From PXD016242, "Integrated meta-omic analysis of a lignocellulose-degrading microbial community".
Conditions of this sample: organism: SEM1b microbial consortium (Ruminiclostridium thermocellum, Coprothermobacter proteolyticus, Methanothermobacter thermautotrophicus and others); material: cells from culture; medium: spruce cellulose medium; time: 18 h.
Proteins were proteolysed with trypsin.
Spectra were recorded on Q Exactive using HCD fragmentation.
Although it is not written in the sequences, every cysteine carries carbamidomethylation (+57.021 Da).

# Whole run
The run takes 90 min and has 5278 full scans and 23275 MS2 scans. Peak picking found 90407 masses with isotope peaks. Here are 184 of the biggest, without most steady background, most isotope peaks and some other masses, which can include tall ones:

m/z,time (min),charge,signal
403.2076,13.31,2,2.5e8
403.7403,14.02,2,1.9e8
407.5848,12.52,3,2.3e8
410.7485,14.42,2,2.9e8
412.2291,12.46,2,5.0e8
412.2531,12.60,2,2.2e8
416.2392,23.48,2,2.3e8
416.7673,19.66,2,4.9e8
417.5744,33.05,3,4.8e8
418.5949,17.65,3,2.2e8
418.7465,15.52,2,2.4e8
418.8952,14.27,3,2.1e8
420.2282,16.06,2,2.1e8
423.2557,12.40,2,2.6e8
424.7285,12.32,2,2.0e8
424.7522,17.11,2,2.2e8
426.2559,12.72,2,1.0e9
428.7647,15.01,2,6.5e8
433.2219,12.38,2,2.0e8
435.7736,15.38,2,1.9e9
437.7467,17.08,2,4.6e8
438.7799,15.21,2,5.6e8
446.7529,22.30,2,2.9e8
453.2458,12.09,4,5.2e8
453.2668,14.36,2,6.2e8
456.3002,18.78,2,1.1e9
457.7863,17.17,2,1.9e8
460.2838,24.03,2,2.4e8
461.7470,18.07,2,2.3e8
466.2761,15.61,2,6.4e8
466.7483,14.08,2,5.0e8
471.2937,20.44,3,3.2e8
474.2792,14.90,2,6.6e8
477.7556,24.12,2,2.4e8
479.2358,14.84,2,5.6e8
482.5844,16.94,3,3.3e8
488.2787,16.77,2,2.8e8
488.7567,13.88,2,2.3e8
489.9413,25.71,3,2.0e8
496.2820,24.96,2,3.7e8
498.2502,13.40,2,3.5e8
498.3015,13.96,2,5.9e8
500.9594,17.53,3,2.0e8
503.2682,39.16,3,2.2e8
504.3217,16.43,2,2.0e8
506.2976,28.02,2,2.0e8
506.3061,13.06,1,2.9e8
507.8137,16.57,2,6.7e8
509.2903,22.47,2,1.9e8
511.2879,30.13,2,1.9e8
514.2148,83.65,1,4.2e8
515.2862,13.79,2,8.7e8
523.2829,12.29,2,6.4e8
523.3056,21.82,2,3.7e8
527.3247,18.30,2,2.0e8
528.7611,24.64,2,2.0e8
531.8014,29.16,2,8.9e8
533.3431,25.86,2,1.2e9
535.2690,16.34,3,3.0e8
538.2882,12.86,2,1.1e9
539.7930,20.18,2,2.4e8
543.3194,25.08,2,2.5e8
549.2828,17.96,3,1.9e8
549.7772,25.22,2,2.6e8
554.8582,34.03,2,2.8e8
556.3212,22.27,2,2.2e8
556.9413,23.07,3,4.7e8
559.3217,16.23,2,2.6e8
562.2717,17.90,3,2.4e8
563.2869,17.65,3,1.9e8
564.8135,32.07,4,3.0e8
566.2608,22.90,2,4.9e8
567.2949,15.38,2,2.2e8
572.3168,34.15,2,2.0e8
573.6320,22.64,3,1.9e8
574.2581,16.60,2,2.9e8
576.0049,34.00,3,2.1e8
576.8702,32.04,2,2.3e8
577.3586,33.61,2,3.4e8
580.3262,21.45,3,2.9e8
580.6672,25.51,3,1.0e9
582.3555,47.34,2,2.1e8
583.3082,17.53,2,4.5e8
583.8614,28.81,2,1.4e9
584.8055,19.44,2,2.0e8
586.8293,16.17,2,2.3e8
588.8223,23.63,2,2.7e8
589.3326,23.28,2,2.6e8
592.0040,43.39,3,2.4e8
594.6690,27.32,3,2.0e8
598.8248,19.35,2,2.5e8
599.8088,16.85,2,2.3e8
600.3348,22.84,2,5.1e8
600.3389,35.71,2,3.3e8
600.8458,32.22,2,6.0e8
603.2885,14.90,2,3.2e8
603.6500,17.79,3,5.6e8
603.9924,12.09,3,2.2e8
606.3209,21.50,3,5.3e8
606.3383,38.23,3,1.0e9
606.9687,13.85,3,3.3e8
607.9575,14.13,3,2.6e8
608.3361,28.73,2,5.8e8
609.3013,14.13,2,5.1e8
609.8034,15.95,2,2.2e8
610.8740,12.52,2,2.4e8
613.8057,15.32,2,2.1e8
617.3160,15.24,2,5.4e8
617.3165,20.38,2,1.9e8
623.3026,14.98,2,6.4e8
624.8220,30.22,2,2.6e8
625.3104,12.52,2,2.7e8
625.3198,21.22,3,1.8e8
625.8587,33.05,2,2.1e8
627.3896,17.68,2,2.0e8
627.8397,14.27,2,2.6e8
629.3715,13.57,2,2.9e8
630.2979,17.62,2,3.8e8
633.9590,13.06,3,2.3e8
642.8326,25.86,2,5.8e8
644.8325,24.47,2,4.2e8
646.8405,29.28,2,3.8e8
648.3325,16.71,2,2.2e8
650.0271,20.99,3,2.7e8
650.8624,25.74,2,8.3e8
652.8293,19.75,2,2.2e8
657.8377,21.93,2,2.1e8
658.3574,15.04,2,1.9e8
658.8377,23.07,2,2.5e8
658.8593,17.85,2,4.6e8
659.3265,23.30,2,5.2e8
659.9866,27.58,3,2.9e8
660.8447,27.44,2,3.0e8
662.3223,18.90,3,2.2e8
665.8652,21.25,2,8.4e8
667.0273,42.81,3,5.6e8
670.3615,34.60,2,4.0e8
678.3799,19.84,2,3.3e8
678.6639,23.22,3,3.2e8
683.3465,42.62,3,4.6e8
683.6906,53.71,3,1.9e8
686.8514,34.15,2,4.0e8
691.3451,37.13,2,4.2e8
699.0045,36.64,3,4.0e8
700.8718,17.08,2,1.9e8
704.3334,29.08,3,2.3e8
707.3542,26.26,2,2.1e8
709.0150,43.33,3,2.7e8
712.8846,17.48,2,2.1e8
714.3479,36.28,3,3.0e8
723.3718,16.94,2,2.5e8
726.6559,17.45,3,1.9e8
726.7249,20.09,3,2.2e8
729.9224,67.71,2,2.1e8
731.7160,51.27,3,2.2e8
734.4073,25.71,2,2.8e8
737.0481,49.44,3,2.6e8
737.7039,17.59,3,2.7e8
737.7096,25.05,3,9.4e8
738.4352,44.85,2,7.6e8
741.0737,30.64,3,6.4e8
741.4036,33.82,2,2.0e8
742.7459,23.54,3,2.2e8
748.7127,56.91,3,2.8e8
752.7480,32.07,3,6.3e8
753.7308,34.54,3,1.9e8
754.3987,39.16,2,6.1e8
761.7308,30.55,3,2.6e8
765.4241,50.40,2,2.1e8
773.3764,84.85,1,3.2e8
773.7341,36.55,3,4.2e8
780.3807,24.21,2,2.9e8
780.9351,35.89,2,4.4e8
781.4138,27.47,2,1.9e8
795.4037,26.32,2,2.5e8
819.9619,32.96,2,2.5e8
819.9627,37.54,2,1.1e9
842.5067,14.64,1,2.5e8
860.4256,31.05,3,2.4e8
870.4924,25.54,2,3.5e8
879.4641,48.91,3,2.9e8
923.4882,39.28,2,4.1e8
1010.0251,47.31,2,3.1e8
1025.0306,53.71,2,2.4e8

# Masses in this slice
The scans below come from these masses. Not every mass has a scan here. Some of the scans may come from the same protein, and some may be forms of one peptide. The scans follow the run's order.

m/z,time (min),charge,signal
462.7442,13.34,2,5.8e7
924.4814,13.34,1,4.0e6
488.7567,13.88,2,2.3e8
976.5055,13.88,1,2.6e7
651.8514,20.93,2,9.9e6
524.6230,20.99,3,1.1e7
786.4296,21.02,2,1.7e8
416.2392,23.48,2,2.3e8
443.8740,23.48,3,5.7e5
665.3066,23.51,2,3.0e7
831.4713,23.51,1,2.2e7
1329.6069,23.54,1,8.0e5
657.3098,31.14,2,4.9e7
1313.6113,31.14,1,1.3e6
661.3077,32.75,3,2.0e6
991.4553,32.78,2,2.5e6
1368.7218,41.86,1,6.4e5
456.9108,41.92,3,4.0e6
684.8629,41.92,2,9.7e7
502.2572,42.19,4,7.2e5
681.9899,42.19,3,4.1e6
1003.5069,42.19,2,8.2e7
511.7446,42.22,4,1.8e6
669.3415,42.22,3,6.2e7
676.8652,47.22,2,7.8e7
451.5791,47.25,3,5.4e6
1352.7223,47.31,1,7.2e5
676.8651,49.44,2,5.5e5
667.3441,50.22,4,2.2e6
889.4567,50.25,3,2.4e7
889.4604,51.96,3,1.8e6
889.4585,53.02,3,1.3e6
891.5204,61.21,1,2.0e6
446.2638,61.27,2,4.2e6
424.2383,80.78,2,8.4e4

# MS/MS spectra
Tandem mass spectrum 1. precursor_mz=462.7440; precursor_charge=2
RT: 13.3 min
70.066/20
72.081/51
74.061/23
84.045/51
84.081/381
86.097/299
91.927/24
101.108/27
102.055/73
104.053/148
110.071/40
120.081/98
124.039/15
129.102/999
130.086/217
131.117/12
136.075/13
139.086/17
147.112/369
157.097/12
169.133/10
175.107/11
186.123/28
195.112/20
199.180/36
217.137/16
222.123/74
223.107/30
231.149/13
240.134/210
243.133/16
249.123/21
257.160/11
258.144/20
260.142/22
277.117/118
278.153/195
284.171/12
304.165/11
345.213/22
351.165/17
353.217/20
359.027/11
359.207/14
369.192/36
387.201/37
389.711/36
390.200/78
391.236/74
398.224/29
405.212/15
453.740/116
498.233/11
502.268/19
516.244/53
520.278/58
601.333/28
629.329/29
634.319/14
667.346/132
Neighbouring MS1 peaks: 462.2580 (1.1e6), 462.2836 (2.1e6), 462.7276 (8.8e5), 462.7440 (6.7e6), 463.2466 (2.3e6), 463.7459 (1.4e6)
Call: EKFEIMK 90%
Peak annotations:
- E-H2O immonium, 84.045
- K-NH3 immonium, 84.081
- L/I immonium, 86.097
- K immonium, 101.108
- a1, 102.055
- M immonium, 104.053
- F immonium, 120.081
- y1-H2O, 129.102
- y1-NH3, 130.086
- y1, 147.112
- b2-H2O, 240.134
- internal EI, 243.133
- internal FE-CO, 249.123
- b2, 258.144
- y2-H2O, 260.142
- internal FE, 277.117
- y2, 278.153
- b3-H2O, 387.201
- y6-NH3++, 389.711
- internal FEI, 390.200
- y3, 391.236
- y6++, 398.224
- b3, 405.212
- precursor-H2O++, 453.740
- y4-H2O, 502.268
- b4-H2O, 516.244
- y4, 520.278
- b5-H2O, 629.329
- y5, 667.346

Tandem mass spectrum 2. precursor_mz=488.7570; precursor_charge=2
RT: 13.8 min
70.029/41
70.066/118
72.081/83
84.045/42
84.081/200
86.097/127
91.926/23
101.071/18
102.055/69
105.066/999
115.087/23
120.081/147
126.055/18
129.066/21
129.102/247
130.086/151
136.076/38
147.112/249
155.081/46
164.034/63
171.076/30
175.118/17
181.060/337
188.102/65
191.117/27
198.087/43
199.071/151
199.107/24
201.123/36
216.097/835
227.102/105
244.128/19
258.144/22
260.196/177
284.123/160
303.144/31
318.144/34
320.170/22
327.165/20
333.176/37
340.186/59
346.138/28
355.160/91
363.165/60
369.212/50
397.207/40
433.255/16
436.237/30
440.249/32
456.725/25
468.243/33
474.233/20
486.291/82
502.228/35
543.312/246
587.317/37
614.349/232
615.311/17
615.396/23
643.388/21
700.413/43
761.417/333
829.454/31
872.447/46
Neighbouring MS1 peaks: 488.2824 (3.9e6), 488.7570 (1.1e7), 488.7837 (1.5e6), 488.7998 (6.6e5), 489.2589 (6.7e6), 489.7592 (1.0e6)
Call: SQFAGPEIK 99%
Peak annotations:
- P immonium, 70.066
- E-H2O immonium, 84.045
- K-NH3 immonium, 84.081
- L/I immonium, 86.097
- Q immonium, 101.071
- E immonium, 102.055
- F immonium, 120.081
- internal AG, 129.066
- y1-H2O, 129.102
- y1-NH3, 130.086
- y1, 147.112
- internal GP, 155.081
- a2, 188.102
- b2-H2O, 198.087
- b2-NH3, 199.071
- internal PE-CO, 199.107
- b2, 216.097
- internal PE, 227.102
- y2, 260.196
- internal GPE, 284.123
- internal PEI, 340.186
- b3-NH3, 346.138
- internal AGPE, 355.160
- b3, 363.165
- internal GPEI, 397.207
- y8-H2O++, 436.237
- y4, 486.291
- y5, 543.312
- y6, 614.349
- y7, 761.417
- y8-NH3, 872.447

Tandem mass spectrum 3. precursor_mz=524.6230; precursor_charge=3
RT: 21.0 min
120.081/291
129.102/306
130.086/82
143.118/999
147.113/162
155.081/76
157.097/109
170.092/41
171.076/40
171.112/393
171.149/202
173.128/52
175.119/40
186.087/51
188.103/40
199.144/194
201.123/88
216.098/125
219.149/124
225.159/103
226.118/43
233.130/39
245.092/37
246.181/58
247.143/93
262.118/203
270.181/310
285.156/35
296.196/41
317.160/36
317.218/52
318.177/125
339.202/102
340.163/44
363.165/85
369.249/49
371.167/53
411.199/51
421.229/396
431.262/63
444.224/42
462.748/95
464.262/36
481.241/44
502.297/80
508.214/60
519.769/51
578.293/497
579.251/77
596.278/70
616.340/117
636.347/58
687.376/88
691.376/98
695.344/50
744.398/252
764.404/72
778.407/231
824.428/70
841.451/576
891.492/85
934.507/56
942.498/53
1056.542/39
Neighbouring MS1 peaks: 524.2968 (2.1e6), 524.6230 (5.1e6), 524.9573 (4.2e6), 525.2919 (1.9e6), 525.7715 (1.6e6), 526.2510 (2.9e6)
Call: GIVVFNTPGANANAVK 99%
Peak annotations:
- F immonium, 120.081
- y1-H2O, 129.102
- y1-NH3, 130.086
- a2, 143.118
- y1, 147.113
- internal PG, 155.081
- b2, 171.112
- internal VV-CO, 171.149
- internal AN, 186.087
- internal NT-CO, 188.103
- internal VV, 199.144
- internal NT, 216.098
- internal VF-CO, 219.149
- internal PGA, 226.118
- y2, 246.181
- internal VF, 247.143
- internal FN, 262.118
- b3, 270.181
- internal NAV, 285.156
- y3, 317.218
- internal PGAN, 340.163
- internal FNT, 363.165
- b4, 369.249
- internal ANAN, 371.167
- internal PGANA, 411.199
- y9++, 421.229
- y4, 431.262
- y10-H2O++, 462.748
- y5, 502.297
- y11-H2O++, 519.769
- y6, 616.340
- y7, 687.376
- y8, 744.398
- y9-NH3, 824.428
- y9, 841.451
- y10, 942.498
- y11, 1056.542

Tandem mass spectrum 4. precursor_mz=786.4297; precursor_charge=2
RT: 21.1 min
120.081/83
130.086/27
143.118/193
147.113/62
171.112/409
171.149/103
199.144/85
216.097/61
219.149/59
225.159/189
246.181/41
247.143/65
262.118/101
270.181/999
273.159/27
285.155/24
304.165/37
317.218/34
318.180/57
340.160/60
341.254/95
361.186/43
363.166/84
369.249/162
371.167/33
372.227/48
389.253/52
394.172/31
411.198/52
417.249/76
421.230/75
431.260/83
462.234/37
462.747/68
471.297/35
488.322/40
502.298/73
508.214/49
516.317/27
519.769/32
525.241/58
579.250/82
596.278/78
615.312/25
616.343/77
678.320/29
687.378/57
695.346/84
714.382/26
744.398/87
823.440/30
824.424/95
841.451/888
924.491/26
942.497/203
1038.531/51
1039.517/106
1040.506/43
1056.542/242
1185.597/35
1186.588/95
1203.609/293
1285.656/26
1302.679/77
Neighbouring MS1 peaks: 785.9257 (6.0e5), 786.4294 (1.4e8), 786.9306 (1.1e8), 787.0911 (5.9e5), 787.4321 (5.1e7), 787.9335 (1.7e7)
Same neutral mass as scan 3, in a different charge state and at about the same time. Shared peaks include scan 3's y5, y6, y7, y8, y9, y9++, y10 and y11.
Call: GIVVFNTPGANANAVK 99%
Peak annotations:
- F immonium, 120.081
- y1-NH3, 130.086
- a2, 143.118
- y1, 147.113
- b2, 171.112
- internal VV-CO, 171.149
- internal VV, 199.144
- internal NT, 216.097
- internal VF-CO, 219.149
- y2, 246.181
- internal VF, 247.143
- internal FN, 262.118
- b3, 270.181
- internal NAV, 285.155
- y3, 317.218
- internal PGAN, 340.160
- a4, 341.254
- internal VFN, 361.186
- internal FNT, 363.166
- b4, 369.249
- internal ANAN, 371.167
- internal PGANA, 411.198
- y9++, 421.230
- y4, 431.260
- internal VFNT, 462.234
- y10-H2O++, 462.747
- a5, 488.322
- y5, 502.298
- b5, 516.317
- y11-H2O++, 519.769
- internal PGANAN, 525.241
- y6, 616.343
- y7, 687.378
- b7-NH3, 714.382
- y8, 744.398
- y9-NH3, 824.424
- y9, 841.451
- y10-H2O, 924.491
- y10, 942.497
- y11-H2O, 1038.531
- y11-NH3, 1039.517
- y11, 1056.542
- y12-H2O, 1185.597
- y12-NH3, 1186.588
- y12, 1203.609
- y13-NH3, 1285.656
- y13, 1302.679

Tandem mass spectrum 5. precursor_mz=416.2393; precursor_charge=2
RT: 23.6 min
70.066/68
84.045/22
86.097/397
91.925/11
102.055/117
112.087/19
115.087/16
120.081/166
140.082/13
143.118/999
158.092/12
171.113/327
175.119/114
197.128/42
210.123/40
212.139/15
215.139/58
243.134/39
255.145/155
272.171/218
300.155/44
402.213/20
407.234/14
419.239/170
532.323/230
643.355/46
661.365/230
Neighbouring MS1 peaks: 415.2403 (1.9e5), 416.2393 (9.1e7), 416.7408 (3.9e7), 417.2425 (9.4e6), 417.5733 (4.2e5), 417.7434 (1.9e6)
Call: GLELFPR 99%
Peak annotations:
- P immonium, 70.066
- E-H2O immonium, 84.045
- L/I immonium, 86.097
- E immonium, 102.055
- R-NH3 immonium, 112.087
- F immonium, 120.081
- a2, 143.118
- y1-NH3, 158.092
- b2, 171.113
- y1, 175.119
- internal LE-CO, 215.139
- internal LE, 243.134
- y2-NH3, 255.145
- y2, 272.171
- b3, 300.155
- y3-NH3, 402.213
- precursor-H2O++, 407.234
- y3, 419.239
- y4, 532.323
- y5-H2O, 643.355
- y5, 661.365

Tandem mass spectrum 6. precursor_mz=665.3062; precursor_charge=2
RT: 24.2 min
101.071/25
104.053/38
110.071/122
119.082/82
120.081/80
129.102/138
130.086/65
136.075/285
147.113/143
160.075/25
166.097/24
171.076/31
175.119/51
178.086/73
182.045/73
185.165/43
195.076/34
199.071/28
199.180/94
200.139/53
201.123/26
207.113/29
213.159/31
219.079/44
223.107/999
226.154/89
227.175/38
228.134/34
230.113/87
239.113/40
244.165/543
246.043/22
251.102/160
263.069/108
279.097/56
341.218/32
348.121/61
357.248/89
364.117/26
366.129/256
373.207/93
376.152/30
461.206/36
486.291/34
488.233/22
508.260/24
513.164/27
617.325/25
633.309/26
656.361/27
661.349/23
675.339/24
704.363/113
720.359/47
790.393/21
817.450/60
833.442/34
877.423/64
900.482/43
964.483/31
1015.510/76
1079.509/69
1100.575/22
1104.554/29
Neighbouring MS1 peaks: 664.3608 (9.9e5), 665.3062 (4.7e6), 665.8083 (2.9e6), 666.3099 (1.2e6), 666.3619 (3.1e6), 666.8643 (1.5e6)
Call: SYDM[Oxidation]LSMELPK 98%
Peak annotations:
- M immonium, 104.053
- y1-H2O, 129.102
- y1-NH3, 130.086
- Y immonium, 136.075
- y1, 147.113
- internal LS, 201.123
- internal SM, 219.079
- a2, 223.107
- y2-H2O, 226.154
- y2, 244.165
- b2, 251.102
- internal DM[Oxidation], 263.069
- internal YD, 279.097
- b3-H2O, 348.121
- y3, 357.248
- b3, 366.129
- internal DM[Oxidation]L, 376.152
- internal LSME, 461.206
- y4, 486.291
- b4, 513.164
- y5, 617.325
- precursor-CH4SO++, 633.309
- y6, 704.363
- y7, 817.450
- y8-CH4SO, 900.482
- y8, 964.483
- y9-CH4SO, 1015.510
- y9, 1079.509

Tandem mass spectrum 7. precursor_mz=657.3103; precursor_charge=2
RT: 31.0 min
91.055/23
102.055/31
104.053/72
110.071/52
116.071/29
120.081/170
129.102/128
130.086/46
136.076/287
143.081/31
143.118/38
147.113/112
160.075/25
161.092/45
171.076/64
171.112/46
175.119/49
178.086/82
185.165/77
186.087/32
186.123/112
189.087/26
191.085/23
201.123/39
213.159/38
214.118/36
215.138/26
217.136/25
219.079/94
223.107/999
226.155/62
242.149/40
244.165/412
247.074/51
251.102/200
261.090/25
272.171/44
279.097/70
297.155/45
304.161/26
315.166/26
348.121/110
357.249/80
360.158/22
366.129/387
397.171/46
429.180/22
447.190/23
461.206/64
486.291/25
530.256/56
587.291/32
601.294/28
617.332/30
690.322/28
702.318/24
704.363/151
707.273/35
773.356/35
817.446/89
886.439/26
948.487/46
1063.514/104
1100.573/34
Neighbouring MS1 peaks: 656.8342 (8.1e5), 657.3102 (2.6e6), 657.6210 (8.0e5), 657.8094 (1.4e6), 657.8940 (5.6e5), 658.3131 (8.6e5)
Compared with scan 6, this peptide measures about 15.99 Da lighter. Shared peaks include that scan's b3, y1, y2, y3, y4, y5, y6 and y7. Moved by the same mass: scan 6's y8 to 948.487, y9 to 1063.514.
Call: SYDMLSMELPK 99%
Peak annotations:
- E immonium, 102.055
- M immonium, 104.053
- y1-H2O, 129.102
- y1-NH3, 130.086
- Y immonium, 136.076
- y1, 147.113
- internal SM-CO, 191.085
- internal LS, 201.123
- internal SM, 219.079
- a2, 223.107
- y2-H2O, 226.155
- y2, 244.165
- internal DM, 247.074
- b2, 251.102
- internal ME, 261.090
- internal YD, 279.097
- b3-H2O, 348.121
- y3, 357.249
- internal DML, 360.158
- b3, 366.129
- internal DMLS, 447.190
- internal LSME, 461.206
- y4, 486.291
- y5, 617.332
- y6, 704.363
- y7, 817.446
- y8, 948.487
- y9, 1063.514

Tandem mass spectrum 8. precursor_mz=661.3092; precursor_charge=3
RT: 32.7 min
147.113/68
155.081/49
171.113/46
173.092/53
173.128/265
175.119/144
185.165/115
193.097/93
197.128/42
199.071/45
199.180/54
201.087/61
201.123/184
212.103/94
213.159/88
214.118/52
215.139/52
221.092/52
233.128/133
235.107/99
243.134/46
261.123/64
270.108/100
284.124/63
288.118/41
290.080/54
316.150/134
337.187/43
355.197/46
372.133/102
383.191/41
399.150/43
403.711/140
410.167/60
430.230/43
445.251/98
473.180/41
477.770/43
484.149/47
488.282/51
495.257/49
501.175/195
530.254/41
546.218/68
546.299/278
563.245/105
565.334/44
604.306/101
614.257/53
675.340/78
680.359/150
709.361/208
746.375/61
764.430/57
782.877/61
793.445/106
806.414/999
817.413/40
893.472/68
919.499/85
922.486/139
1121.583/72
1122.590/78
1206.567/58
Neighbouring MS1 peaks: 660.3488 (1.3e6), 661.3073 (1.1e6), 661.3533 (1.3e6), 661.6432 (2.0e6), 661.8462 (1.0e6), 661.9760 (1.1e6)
Call: N[Deamidated]SVNFPNCELPYTGNVR 70%; NSVN[Deamidated]FPNCELPYTGNVR 15%
The peaks do not settle the modification site.
Peak annotations (top candidate):
- y1, 175.119
- b3-H2O, 284.124
- internal PNC, 372.133
- b4-NH3, 399.150
- y7++, 403.711
- y4, 445.251
- internal PNCE, 501.175
- b5-NH3, 546.218
- y5, 546.299
- b5, 563.245
- internal PNCEL, 614.257
- y6, 709.361
- y7, 806.414
- y8, 919.499

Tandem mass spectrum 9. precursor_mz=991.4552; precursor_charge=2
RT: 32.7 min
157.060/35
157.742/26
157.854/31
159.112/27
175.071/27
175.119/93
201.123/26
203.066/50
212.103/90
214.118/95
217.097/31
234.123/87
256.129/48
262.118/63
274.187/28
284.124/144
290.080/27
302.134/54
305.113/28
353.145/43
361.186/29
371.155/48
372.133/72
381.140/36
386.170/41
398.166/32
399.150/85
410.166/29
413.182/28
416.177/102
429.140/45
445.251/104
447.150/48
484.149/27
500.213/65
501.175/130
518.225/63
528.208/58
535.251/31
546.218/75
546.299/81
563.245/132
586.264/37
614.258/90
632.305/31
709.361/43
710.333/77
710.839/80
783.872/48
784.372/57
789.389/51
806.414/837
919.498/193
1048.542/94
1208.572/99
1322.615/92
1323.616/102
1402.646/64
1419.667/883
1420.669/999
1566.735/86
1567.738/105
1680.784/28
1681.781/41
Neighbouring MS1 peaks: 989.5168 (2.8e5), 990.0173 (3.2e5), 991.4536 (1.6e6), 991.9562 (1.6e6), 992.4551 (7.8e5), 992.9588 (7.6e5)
Call: N[Deamidated]SVNFPNCELPYTGNVR 95%
Peak annotations:
- a2, 175.071
- y1, 175.119
- b2, 203.066
- internal PN, 212.103
- internal VN, 214.118
- internal NF-CO, 234.123
- internal NF, 262.118
- y2, 274.187
- b3-H2O, 284.124
- internal CE, 290.080
- b3, 302.134
- internal VNF, 361.186
- internal PNC, 372.133
- b4-H2O, 398.166
- b4-NH3, 399.150
- b4, 416.177
- y4, 445.251
- internal CELP, 500.213
- internal PNCE, 501.175
- a5, 535.251
- b5-NH3, 546.218
- y5, 546.299
- b5, 563.245
- internal PNCEL, 614.258
- internal PYTGNV, 632.305
- y6, 709.361
- y12++, 710.333
- y12++ M+1, 710.839
- y13++, 783.872
- y13++ M+1, 784.372
- y7-NH3, 789.389
- y7, 806.414
- y8, 919.498
- y9, 1048.542
- y10, 1208.572
- y11, 1322.615
- y11 M+1, 1323.616
- y12-NH3, 1402.646
- y12, 1419.667
- y12 M+1, 1420.669
- y13, 1566.735
- y13 M+1, 1567.738
- y14, 1680.784
- y14 M+1, 1681.781

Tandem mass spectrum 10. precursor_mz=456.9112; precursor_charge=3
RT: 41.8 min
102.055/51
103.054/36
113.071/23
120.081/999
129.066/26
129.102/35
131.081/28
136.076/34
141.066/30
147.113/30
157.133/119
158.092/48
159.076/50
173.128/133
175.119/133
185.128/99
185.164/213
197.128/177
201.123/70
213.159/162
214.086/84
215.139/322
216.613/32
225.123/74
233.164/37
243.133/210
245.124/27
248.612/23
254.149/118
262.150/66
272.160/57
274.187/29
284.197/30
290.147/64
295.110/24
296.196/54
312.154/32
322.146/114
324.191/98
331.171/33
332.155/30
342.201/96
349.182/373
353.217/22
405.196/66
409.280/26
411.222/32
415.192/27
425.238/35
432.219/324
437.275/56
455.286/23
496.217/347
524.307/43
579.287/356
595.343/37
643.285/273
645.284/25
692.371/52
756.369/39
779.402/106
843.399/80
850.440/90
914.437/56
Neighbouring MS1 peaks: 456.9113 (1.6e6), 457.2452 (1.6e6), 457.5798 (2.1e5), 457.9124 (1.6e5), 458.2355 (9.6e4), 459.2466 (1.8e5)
Call: ELVLASLFM[Oxidation]SSR 99%
Peak annotations:
- a1, 102.055
- F immonium, 120.081
- internal AS-CO, 131.081
- internal AS-H2O, 141.066
- internal LA-CO, 157.133
- y1-NH3, 158.092
- internal AS, 159.076
- internal SL-CO, 173.128
- y1, 175.119
- internal LA, 185.128
- internal LV-CO, 185.164
- internal SL, 201.123
- internal LV, 213.159
- a2, 215.139
- y4-CH4SO++, 216.613
- b2-H2O, 225.123
- b2, 243.133
- y2-NH3, 245.124
- y4++, 248.612
- internal LAS-H2O, 254.149
- y2, 262.150
- internal LAS, 272.160
- internal VLA, 284.197
- y5-CH4SO++, 290.147
- internal FM[Oxidation], 295.110
- y5++, 322.146
- b3-H2O, 324.191
- y3-H2O, 331.171
- y3-NH3, 332.155
- b3, 342.201
- y3, 349.182
- y4-CH4SO, 432.219
- b4-H2O, 437.275
- b4, 455.286
- y4, 496.217
- y5-CH4SO, 579.287
- b6-H2O, 595.343
- y5, 643.285
- y6-CH4SO, 692.371
- y6, 756.369
- y7-CH4SO, 779.402
- y7, 843.399
- y8-CH4SO, 850.440
- y8, 914.437

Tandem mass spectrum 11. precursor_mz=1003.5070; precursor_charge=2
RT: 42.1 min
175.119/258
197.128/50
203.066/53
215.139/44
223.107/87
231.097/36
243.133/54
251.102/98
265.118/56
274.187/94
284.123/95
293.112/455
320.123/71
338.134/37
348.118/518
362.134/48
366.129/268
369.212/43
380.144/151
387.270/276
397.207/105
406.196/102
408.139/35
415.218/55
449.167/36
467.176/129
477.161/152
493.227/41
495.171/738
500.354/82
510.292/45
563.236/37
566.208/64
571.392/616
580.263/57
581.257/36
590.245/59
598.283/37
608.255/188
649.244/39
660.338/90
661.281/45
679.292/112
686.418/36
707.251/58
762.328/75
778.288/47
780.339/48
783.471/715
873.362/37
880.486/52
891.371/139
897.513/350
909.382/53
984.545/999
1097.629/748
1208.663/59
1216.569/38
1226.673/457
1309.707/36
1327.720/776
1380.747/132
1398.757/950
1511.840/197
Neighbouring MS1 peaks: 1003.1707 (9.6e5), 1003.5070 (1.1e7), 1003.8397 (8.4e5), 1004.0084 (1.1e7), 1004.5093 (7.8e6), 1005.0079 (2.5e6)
Call: DSYEIATEISNPDAILVR 99%
Peak annotations:
- y1, 175.119
- b2, 203.066
- internal EI-CO, 215.139
- internal SY-CO, 223.107
- internal TE, 231.097
- internal EI, 243.133
- internal SY, 251.102
- internal YE-CO, 265.118
- y2, 274.187
- internal PDA, 284.123
- internal YE, 293.112
- a3, 338.134
- b3-H2O, 348.118
- internal SYE-H2O, 362.134
- b3, 366.129
- internal SYE, 380.144
- y3, 387.270
- internal PDAI, 397.207
- internal YEI, 406.196
- internal EIAT, 415.218
- a4, 467.176
- b4-H2O, 477.161
- internal SYEI, 493.227
- b4, 495.171
- y4, 500.354
- internal PDAIL, 510.292
- y5, 571.392
- a5, 580.263
- b5-H2O, 590.245
- b5, 608.255
- b6-H2O, 661.281
- b6, 679.292
- y6, 686.418
- b7-H2O, 762.328
- b7, 780.339
- y7, 783.471
- y8-NH3, 880.486
- b8-H2O, 891.371
- y8, 897.513
- b8, 909.382
- y9, 984.545
- y10, 1097.629
- y11-H2O, 1208.663
- y11, 1226.673
- y12-H2O, 1309.707
- y12, 1327.720
- y13-H2O, 1380.747
- y13, 1398.757
- y14, 1511.840

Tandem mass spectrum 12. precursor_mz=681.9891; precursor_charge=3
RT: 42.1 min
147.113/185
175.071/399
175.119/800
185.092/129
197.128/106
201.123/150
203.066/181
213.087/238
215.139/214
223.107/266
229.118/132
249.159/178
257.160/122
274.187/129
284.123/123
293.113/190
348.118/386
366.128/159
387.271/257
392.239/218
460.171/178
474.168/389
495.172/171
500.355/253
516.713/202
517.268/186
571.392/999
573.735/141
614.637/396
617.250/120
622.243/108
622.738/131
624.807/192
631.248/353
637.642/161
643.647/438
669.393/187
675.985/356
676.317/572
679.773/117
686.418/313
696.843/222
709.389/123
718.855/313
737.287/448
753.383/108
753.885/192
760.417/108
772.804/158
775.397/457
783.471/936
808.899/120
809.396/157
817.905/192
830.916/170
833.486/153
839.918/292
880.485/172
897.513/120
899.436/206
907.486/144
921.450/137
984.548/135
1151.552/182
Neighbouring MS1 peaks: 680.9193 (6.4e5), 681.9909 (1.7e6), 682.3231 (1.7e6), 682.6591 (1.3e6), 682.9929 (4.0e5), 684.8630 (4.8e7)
Against scan 11, this peptide measures about 37.95 Da heavier. Shared peaks include that scan's y2, y3, y4, y5, y6, y7, y8 and y9.
Call: DSYEIATEISNPDAILVR, carrying a calcium ion in place of two protons (+37.947 Da) at an undetermined site 90%
Peak annotations:
- a2, 175.071
- y1, 175.119
- internal PD-CO, 185.092
- internal IS, 201.123
- b2, 203.066
- internal PD, 213.087
- y2-NH3, 257.160
- y2, 274.187
- internal PDA, 284.123
- internal YE, 293.113
- b3-H2O, 348.118
- b3, 366.128
- y3, 387.271
- y7++, 392.239
- b4, 495.172
- y4, 500.355
- y5, 571.392
- y16+++, 614.637
- y17+++, 643.647
- y6-NH3, 669.393
- precursor-H2O+++, 675.985
- precursor-NH3+++, 676.317
- y6, 686.418
- y13++, 718.855
- y14++, 775.397
- y7, 783.471
- y15-H2O++, 830.916
- y15++, 839.918
- y8-NH3, 880.485
- y8, 897.513
- y16++, 921.450
- y9, 984.548

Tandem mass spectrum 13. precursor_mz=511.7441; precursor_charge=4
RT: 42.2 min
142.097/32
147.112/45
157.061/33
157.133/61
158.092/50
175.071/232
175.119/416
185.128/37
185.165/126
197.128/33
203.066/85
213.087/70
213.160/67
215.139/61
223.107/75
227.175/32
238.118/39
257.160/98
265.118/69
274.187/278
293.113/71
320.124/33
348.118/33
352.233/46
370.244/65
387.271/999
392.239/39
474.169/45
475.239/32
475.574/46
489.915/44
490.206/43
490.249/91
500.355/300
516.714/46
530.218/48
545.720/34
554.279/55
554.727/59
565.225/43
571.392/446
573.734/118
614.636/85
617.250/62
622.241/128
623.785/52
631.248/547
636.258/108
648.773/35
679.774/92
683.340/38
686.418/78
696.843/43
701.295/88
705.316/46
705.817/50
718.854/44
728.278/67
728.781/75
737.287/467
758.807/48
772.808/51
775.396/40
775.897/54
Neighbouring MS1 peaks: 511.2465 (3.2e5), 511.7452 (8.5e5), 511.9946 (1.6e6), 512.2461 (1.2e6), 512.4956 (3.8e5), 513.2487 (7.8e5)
Same neutral mass as scan 12, at another charge and at about the same time. Recurring here: scan 12's y2, y3, y4, y5, y6, y7++, y13++ and y14++.
Call: DSYEIATEISNPDAILVR + a calcium ion in place of two protons (+37.947 Da) (site open) 90%
Peak annotations:
- internal IA-CO, 157.133
- y1-NH3, 158.092
- a2, 175.071
- y1, 175.119
- internal IA, 185.128
- internal LV-CO, 185.165
- b2, 203.066
- internal PD, 213.087
- internal LV, 213.160
- internal IL, 227.175
- y2-NH3, 257.160
- internal YE-CO, 265.118
- y2, 274.187
- internal YE, 293.113
- b3-H2O, 348.118
- y3-NH3, 370.244
- y3, 387.271
- y7++, 392.239
- y4, 500.355
- y5, 571.392
- y12++, 683.340
- y6, 686.418
- y13++, 718.854
- y14++, 775.396
- y14++ M+1, 775.897

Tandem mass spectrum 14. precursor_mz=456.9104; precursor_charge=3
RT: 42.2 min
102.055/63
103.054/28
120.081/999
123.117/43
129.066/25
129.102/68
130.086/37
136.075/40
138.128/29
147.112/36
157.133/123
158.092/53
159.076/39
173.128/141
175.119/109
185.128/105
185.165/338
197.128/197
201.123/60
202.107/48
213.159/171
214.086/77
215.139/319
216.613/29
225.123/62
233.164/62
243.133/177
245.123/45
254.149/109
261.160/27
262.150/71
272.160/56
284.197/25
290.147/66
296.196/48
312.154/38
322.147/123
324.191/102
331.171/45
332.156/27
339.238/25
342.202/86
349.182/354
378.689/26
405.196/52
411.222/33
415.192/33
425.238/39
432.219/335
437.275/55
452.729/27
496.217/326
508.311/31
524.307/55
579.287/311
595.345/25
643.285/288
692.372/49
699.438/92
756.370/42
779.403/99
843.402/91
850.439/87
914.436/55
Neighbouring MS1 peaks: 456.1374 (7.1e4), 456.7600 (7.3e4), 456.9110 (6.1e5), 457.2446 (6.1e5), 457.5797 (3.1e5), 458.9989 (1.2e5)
The same precursor as scan 10 and at about the same time. The peaks in common include that scan's y2, y3, y4, y5, y5++, y6, y7 and y8.
Call: ELVLASLFM[Oxidation]SSR 99%
Peak annotations:
- a1, 102.055
- F immonium, 120.081
- internal LA-CO, 157.133
- y1-NH3, 158.092
- internal AS, 159.076
- internal SL-CO, 173.128
- y1, 175.119
- internal LA, 185.128
- internal LV-CO, 185.165
- internal SL, 201.123
- internal LV, 213.159
- a2, 215.139
- b2-H2O, 225.123
- internal LF-CO, 233.164
- b2, 243.133
- y2-NH3, 245.123
- internal LAS-H2O, 254.149
- internal LF, 261.160
- y2, 262.150
- internal LAS, 272.160
- internal VLA, 284.197
- y5-CH4SO++, 290.147
- y5++, 322.147
- b3-H2O, 324.191
- y3-H2O, 331.171
- y3-NH3, 332.156
- b3, 342.202
- y3, 349.182
- y6++, 378.689
- y4-CH4SO, 432.219
- b4-H2O, 437.275
- y4, 496.217
- b5-H2O, 508.311
- y5-CH4SO, 579.287
- b6-H2O, 595.345
- y5, 643.285
- y6-CH4SO, 692.372
- y6, 756.370
- y7-CH4SO, 779.403
- y7, 843.402
- y8-CH4SO, 850.439
- y8, 914.436

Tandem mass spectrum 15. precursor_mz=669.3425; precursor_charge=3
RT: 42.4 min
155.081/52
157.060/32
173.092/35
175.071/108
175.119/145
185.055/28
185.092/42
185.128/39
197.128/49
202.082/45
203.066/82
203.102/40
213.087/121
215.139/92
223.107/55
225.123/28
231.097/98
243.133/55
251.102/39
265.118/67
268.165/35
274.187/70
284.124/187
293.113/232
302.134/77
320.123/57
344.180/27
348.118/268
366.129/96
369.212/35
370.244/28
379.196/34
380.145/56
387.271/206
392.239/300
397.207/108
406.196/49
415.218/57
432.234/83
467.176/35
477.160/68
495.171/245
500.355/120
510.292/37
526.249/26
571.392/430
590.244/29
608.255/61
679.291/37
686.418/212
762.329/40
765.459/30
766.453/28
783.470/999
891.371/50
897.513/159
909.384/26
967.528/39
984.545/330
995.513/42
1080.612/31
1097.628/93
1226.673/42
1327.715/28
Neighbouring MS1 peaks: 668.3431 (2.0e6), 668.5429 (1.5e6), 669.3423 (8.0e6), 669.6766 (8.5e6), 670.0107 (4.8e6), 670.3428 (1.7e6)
Same neutral mass as scan 11, in a different charge state and at about the same time. Shared peaks include that scan's y5, y6, y7, y8, y9, y10, y11 and y12.
Call: DSYEIATEISNPDAILVR 99%
Peak annotations:
- internal AT-H2O, 155.081
- internal AT, 173.092
- a2, 175.071
- y1, 175.119
- b2-H2O, 185.055
- internal PD-CO, 185.092
- internal IA, 185.128
- internal SN, 202.082
- b2, 203.066
- internal TE-CO, 203.102
- internal PD, 213.087
- internal EI-CO, 215.139
- internal SY-CO, 223.107
- internal EI-H2O, 225.123
- internal TE, 231.097
- internal EI, 243.133
- internal SY, 251.102
- internal YE-CO, 265.118
- y2, 274.187
- internal PDA, 284.124
- internal YE, 293.113
- internal ATE, 302.134
- internal TEI, 344.180
- b3-H2O, 348.118
- b3, 366.129
- y3-NH3, 370.244
- internal SYE, 380.145
- y3, 387.271
- y7++, 392.239
- internal PDAI, 397.207
- internal YEI, 406.196
- internal EIAT, 415.218
- a4, 467.176
- b4-H2O, 477.160
- b4, 495.171
- y4, 500.355
- internal PDAIL, 510.292
- y5, 571.392
- b5-H2O, 590.244
- b5, 608.255
- b6, 679.291
- y6, 686.418
- b7-H2O, 762.329
- y7-H2O, 765.459
- y7, 783.470
- b8-H2O, 891.371
- y8, 897.513
- b8, 909.384
- y9-NH3, 967.528
- y9, 984.545
- y10-NH3, 1080.612
- y10, 1097.628
- y11, 1226.673
- y12, 1327.715

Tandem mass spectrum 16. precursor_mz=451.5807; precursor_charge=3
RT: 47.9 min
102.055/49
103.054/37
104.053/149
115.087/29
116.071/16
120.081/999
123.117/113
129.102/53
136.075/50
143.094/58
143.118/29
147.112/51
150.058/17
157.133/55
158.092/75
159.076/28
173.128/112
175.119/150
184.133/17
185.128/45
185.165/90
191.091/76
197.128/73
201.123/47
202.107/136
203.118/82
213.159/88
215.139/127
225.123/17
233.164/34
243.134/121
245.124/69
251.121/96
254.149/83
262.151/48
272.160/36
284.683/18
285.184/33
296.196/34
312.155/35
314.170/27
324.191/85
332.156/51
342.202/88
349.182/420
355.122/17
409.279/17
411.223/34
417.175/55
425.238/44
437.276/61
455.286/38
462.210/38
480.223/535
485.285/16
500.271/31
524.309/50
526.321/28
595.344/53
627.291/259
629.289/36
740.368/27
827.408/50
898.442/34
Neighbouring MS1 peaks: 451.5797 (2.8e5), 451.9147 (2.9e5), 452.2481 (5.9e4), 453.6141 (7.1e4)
Against scan 14, the neutral mass is about 15.99 Da lighter. Recurring here: scan 14's b2, b3, y1, y2 and y3. Moved by the same mass: scan 14's y4 to 480.223, y5 to 627.291, y6 to 740.368, y7 to 827.408, y8 to 898.442.
Call: ELVLASLFMSSR 99%
Peak annotations:
- a1, 102.055
- M immonium, 104.053
- F immonium, 120.081
- internal LA-CO, 157.133
- y1-NH3, 158.092
- internal AS, 159.076
- internal SL-CO, 173.128
- y1, 175.119
- internal LA, 185.128
- internal LV-CO, 185.165
- internal SL, 201.123
- internal LV, 213.159
- a2, 215.139
- b2-H2O, 225.123
- b2, 243.134
- y2-NH3, 245.124
- internal LAS-H2O, 254.149
- y2, 262.151
- internal LAS, 272.160
- b3-H2O, 324.191
- y3-NH3, 332.156
- b3, 342.202
- y3, 349.182
- b4-H2O, 437.276
- b4, 455.286
- y4-H2O, 462.210
- y4, 480.223
- b5, 526.321
- b6-H2O, 595.344
- y5, 627.291
- y6, 740.368
- y7, 827.408
- y8, 898.442

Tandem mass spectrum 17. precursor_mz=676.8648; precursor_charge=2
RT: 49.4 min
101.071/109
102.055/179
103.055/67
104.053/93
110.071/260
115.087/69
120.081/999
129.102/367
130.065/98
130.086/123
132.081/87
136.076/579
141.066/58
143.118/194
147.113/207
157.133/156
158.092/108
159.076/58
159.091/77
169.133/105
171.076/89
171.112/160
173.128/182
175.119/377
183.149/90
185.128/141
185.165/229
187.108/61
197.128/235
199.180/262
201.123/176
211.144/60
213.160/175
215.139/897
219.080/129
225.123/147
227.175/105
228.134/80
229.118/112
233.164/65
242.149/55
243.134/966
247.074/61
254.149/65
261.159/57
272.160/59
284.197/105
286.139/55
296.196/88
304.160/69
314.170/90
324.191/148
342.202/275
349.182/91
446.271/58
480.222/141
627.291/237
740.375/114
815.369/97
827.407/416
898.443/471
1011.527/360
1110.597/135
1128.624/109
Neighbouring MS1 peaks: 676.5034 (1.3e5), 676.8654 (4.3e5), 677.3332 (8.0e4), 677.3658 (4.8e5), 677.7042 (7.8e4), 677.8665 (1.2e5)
Same neutral mass as scan 16, in a different charge state. Recurring here: scan 16's b3, y1, y3, y4, y5, y6, y7 and y8.
Call: ELVLASLFMSSR 99%
Peak annotations:
- a1, 102.055
- M immonium, 104.053
- F immonium, 120.081
- internal AS-H2O, 141.066
- internal LA-CO, 157.133
- y1-NH3, 158.092
- internal AS, 159.076
- internal SL-CO, 173.128
- y1, 175.119
- internal LA, 185.128
- internal LV-CO, 185.165
- internal SL, 201.123
- internal LV, 213.160
- a2, 215.139
- internal MS, 219.080
- b2-H2O, 225.123
- internal LF-CO, 233.164
- b2, 243.134
- internal LAS-H2O, 254.149
- internal LF, 261.159
- internal LAS, 272.160
- internal VLA, 284.197
- b3-H2O, 324.191
- b3, 342.202
- y3, 349.182
- y4, 480.222
- y5, 627.291
- y6, 740.375
- y7, 827.407
- y8, 898.443
- y9, 1011.527
- y10, 1110.597

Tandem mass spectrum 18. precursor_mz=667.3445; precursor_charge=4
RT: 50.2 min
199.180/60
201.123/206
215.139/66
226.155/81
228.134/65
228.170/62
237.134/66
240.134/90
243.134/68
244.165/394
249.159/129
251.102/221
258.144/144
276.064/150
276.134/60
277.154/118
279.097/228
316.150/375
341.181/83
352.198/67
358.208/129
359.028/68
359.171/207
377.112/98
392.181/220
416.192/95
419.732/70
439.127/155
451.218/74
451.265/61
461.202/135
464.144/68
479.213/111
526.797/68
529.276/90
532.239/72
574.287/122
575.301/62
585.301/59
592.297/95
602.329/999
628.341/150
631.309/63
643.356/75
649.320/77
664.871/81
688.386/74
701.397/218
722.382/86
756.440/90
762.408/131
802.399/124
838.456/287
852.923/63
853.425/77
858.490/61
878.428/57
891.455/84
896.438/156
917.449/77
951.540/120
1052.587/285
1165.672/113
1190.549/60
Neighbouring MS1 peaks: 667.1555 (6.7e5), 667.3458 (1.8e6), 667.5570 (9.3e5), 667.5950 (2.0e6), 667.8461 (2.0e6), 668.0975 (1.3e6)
Call: AVSLDYLLSTCDYITIHVPFNPK 99%
Peak annotations:
- internal SL, 201.123
- internal IT, 215.139
- y2-H2O, 226.155
- internal HV, 237.134
- b3-H2O, 240.134
- y2, 244.165
- internal YL-CO, 249.159
- internal DY-CO, 251.102
- b3, 258.144
- internal CD, 276.064
- internal YL, 277.154
- internal DY, 279.097
- internal SLD, 316.150
- y3-NH3, 341.181
- internal TIH, 352.198
- y3, 358.208
- internal PFN, 359.171
- internal TCD, 377.112
- internal LDY, 392.181
- y7++, 419.732
- internal CDY, 439.127
- internal TIHV, 451.265
- internal STCD, 464.144
- internal SLDY, 479.213
- y9++, 526.797
- y5-NH3, 585.301
- y5, 602.329
- b6-H2O, 631.309
- b6, 649.320
- y11++, 664.871
- y6, 701.397
- y12++, 722.382
- b7, 762.408
- y13++, 802.399
- y7, 838.456
- y14++, 852.923
- y14++ M+1, 853.425
- y15++, 896.438
- y8, 951.540
- y9, 1052.587
- y10, 1165.672

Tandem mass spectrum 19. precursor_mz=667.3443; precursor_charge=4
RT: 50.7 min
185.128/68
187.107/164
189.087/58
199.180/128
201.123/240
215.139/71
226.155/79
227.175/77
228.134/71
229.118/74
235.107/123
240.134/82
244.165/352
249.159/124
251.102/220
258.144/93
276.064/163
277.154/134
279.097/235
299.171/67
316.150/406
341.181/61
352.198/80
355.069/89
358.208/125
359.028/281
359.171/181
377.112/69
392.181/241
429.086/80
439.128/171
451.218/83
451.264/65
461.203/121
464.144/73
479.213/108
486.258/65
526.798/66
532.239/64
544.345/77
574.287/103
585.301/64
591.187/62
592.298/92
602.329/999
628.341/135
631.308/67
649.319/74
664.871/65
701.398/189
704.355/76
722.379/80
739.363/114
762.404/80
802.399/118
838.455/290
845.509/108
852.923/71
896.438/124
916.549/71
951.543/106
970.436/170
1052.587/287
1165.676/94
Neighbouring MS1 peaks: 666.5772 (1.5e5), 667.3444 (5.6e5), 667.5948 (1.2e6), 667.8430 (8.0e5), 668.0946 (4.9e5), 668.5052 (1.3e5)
The same precursor as scan 18 and at about the same time. Recurring here: that scan's y9, y9++, y10, y11++, y12++, y13++, y14++ and y15++.
Call: AVSLDYLLSTCDYITIHVPFNPK 99%
Peak annotations:
- internal VS, 187.107
- internal ST, 189.087
- internal LL-CO, 199.180
- internal SL, 201.123
- internal IT, 215.139
- y2-H2O, 226.155
- internal LL, 227.175
- internal LD, 229.118
- b3-H2O, 240.134
- y2, 244.165
- internal YL-CO, 249.159
- internal DY-CO, 251.102
- b3, 258.144
- internal CD, 276.064
- internal YL, 277.154
- internal DY, 279.097
- internal SLD, 316.150
- y3-NH3, 341.181
- internal TIH, 352.198
- y3, 358.208
- internal PFN, 359.171
- internal TCD, 377.112
- internal LDY, 392.181
- internal CDY, 439.128
- internal TIHV, 451.264
- internal STCD, 464.144
- internal SLDY, 479.213
- b5, 486.258
- y9++, 526.798
- y5-NH3, 585.301
- y5, 602.329
- b6-H2O, 631.308
- b6, 649.319
- y11++, 664.871
- y6, 701.398
- y12++, 722.379
- b7, 762.404
- y13++, 802.399
- y7, 838.455
- y14++, 852.923
- y15++, 896.438
- y8, 951.543
- y9, 1052.587
- y10, 1165.676

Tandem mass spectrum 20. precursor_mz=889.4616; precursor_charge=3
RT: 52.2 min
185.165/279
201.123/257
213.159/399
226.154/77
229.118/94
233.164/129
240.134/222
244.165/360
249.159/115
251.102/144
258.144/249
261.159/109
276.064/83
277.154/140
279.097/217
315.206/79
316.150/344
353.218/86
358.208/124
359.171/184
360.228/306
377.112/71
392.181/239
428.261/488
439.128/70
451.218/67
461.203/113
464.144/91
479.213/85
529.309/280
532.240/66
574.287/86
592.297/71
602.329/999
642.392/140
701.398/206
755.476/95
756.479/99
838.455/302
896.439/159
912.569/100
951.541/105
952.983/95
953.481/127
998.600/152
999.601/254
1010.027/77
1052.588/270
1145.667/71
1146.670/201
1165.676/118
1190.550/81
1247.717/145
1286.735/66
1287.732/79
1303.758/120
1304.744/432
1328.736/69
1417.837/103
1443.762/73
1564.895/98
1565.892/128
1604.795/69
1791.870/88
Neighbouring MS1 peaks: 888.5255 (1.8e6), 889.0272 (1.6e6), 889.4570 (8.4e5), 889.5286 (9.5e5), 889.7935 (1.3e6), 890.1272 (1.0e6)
The same neutral mass as scan 18, at another charge, but 2 min later. Recurring here: scan 18's y3, y5, y6, y7, y8, y9, y10 and y15++.
Call: AVSLDYLLSTCDYITIHVPFNPK 90%
Peak annotations:
- y2-H2O, 226.154
- b3-H2O, 240.134
- y2, 244.165
- b3, 258.144
- internal SLD, 316.150
- b4-H2O, 353.218
- y3, 358.208
- internal PFN, 359.171
- internal TCD, 377.112
- internal LDY, 392.181
- internal CDY, 439.128
- internal STCD, 464.144
- internal SLDY, 479.213
- y5, 602.329
- y6, 701.398
- y7, 838.455
- y15++, 896.439
- y8, 951.541
- y16++, 952.983
- y16++ M+1, 953.481
- y9, 1052.588
- y10, 1165.676
- y11, 1328.736
- y12, 1443.762
- y15, 1791.870

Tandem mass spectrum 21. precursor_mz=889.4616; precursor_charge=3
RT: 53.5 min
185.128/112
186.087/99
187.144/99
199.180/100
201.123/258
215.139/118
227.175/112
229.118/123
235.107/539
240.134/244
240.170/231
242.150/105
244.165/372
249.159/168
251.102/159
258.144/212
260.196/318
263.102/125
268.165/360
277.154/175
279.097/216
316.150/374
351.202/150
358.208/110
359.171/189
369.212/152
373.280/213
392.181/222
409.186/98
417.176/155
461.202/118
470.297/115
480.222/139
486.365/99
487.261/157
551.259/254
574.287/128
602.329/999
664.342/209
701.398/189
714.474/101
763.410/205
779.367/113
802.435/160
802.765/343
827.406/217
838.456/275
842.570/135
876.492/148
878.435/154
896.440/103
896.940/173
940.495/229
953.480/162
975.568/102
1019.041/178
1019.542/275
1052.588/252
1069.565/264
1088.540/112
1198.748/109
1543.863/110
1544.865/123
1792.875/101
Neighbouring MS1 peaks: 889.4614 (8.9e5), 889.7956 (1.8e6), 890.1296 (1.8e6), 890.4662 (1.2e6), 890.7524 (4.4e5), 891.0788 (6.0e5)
The same precursor as scan 20. The peaks in common include scan 20's b3, y2, y3, y5, y6, y7, y9 and y15++.
Call: AVSLDYLLSTCDYITIHVPFNPK 90%
Peak annotations:
- b3-H2O, 240.134
- y2, 244.165
- b3, 258.144
- internal SLD, 316.150
- y6++, 351.202
- y3, 358.208
- internal PFN, 359.171
- internal LDY, 392.181
- y5, 602.329
- y6, 701.398
- y7, 838.456
- y15++, 896.440
- y15++ M+1, 896.940
- y9, 1052.588

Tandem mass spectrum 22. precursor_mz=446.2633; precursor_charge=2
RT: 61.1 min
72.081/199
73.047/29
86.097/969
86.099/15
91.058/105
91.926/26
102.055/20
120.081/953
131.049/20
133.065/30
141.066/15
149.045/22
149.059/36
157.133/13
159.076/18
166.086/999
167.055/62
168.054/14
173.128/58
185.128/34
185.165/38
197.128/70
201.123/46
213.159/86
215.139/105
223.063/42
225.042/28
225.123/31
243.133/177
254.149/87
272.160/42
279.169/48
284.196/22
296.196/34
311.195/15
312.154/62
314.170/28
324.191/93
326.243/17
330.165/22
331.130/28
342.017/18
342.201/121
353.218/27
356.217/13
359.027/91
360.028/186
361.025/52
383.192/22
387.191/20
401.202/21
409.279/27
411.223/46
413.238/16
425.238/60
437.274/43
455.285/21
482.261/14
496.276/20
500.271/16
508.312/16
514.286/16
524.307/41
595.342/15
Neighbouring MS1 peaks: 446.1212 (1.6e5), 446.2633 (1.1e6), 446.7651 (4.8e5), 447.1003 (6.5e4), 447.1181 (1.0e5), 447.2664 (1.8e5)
Compared with scan 17, this peptide measures about 461.20 Da lighter. The peaks in common include that scan's b2 and b3. Moved by the same mass: scan 17's y5 to 166.086 (y1 here), y6 to 279.169 (y2 here).
Call: ELVLASLF 98%
Peak annotations:
- V immonium, 72.081
- L/I immonium, 86.097
- a1, 102.055
- F immonium, 120.081
- internal AS-H2O, 141.066
- internal LA-CO, 157.133
- internal AS, 159.076
- y1, 166.086
- internal SL-CO, 173.128
- internal LA, 185.128
- internal LV-CO, 185.165
- internal SL, 201.123
- internal LV, 213.159
- a2, 215.139
- b2-H2O, 225.123
- b2, 243.133
- internal LAS-H2O, 254.149
- internal LAS, 272.160
- y2, 279.169
- internal VLA, 284.196
- b3-H2O, 324.191
- internal LVL, 326.243
- b3, 342.201
- b4-H2O, 437.274
- b4, 455.285
- b5-H2O, 508.312
- b6-H2O, 595.342

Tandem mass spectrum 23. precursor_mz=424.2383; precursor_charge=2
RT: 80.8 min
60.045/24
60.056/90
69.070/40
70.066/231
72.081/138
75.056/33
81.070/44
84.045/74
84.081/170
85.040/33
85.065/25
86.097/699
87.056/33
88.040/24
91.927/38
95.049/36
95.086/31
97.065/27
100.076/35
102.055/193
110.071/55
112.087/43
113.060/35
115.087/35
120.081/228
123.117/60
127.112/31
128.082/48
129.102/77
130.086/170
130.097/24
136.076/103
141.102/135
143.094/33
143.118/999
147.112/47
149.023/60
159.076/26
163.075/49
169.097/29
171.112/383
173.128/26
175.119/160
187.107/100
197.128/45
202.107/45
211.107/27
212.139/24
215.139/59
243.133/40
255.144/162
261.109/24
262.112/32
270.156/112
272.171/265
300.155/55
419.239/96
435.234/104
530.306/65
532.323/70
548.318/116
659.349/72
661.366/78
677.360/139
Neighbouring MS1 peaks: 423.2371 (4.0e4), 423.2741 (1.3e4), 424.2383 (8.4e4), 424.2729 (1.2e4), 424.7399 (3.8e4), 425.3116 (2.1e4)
Call: no reliable match

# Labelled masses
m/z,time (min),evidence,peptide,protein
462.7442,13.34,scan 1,EKFEIMK,D-3-phosphoglycerate dehydrogenase (A3DJV2)
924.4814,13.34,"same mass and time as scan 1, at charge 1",EKFEIMK,D-3-phosphoglycerate dehydrogenase (A3DJV2)
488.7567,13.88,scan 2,SQFAGPEIK,D-3-phosphoglycerate dehydrogenase (A3DJV2)
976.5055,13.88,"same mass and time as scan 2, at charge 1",SQFAGPEIK,D-3-phosphoglycerate dehydrogenase (A3DJV2)
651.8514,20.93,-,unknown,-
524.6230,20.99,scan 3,GIVVFNTPGANANAVK,D-3-phosphoglycerate dehydrogenase (A3DJV2)
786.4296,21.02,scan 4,GIVVFNTPGANANAVK,D-3-phosphoglycerate dehydrogenase (A3DJV2)
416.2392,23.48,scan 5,GLELFPR,D-3-phosphoglycerate dehydrogenase (A3DJV2)
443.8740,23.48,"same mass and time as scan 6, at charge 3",SYDM[Oxidation]LSMELPK,D-3-phosphoglycerate dehydrogenase (A3DJV2)
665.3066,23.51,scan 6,SYDM[Oxidation]LSMELPK,D-3-phosphoglycerate dehydrogenase (A3DJV2)
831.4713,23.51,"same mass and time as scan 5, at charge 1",GLELFPR,D-3-phosphoglycerate dehydrogenase (A3DJV2)
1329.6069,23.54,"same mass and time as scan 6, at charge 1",SYDM[Oxidation]LSMELPK,D-3-phosphoglycerate dehydrogenase (A3DJV2)
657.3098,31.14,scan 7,SYDMLSMELPK,D-3-phosphoglycerate dehydrogenase (A3DJV2)
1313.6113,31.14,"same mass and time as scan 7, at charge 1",SYDMLSMELPK,D-3-phosphoglycerate dehydrogenase (A3DJV2)
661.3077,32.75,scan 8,N[Deamidated]SVNFPNCELPYTGNVR (site uncertain),D-3-phosphoglycerate dehydrogenase (A3DJV2)
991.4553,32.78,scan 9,N[Deamidated]SVNFPNCELPYTGNVR,D-3-phosphoglycerate dehydrogenase (A3DJV2)
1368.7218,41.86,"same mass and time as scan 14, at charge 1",ELVLASLFM[Oxidation]SSR,D-3-phosphoglycerate dehydrogenase (A3DJV2)
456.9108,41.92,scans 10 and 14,ELVLASLFM[Oxidation]SSR,D-3-phosphoglycerate dehydrogenase (A3DJV2)
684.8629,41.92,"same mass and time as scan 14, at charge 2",ELVLASLFM[Oxidation]SSR,D-3-phosphoglycerate dehydrogenase (A3DJV2)
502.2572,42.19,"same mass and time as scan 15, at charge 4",DSYEIATEISNPDAILVR,D-3-phosphoglycerate dehydrogenase (A3DJV2)
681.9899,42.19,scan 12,"DSYEIATEISNPDAILVR plus a calcium ion in place of two protons (+37.947 Da), site not determined",D-3-phosphoglycerate dehydrogenase (A3DJV2)
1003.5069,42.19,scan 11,DSYEIATEISNPDAILVR,D-3-phosphoglycerate dehydrogenase (A3DJV2)
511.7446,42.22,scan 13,DSYEIATEISNPDAILVR with a calcium ion in place of two protons (+37.947 Da); the site is not settled,D-3-phosphoglycerate dehydrogenase (A3DJV2)
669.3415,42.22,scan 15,DSYEIATEISNPDAILVR,D-3-phosphoglycerate dehydrogenase (A3DJV2)
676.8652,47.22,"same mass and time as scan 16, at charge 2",ELVLASLFMSSR,D-3-phosphoglycerate dehydrogenase (A3DJV2)
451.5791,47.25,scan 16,ELVLASLFMSSR,D-3-phosphoglycerate dehydrogenase (A3DJV2)
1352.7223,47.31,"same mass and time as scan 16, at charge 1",ELVLASLFMSSR,D-3-phosphoglycerate dehydrogenase (A3DJV2)
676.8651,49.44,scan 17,ELVLASLFMSSR,D-3-phosphoglycerate dehydrogenase (A3DJV2)
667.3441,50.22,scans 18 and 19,AVSLDYLLSTCDYITIHVPFNPK,D-3-phosphoglycerate dehydrogenase (A3DJV2)
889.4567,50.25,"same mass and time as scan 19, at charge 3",AVSLDYLLSTCDYITIHVPFNPK,D-3-phosphoglycerate dehydrogenase (A3DJV2)
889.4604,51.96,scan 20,AVSLDYLLSTCDYITIHVPFNPK,D-3-phosphoglycerate dehydrogenase (A3DJV2)
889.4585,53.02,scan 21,AVSLDYLLSTCDYITIHVPFNPK,D-3-phosphoglycerate dehydrogenase (A3DJV2)
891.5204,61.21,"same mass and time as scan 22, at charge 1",ELVLASLF,D-3-phosphoglycerate dehydrogenase (A3DJV2)
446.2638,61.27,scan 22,ELVLASLF,D-3-phosphoglycerate dehydrogenase (A3DJV2)
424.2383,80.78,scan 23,unknown,-

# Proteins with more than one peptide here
- Scans 1, 2, 3, 4, 5, 6, 7, 8, 9, 10, 11, 12, 13, 14, 15, 16, 17, 18, 19, 20, 21 and 22: 10 peptides of D-3-phosphoglycerate dehydrogenase (Cthe_3035, A3DJV2, Acetivibrio thermocellus). These scans cover residues 14-49, 73-100, 128-136, 185-207, 215-221 and 303-319 of its 391 residues.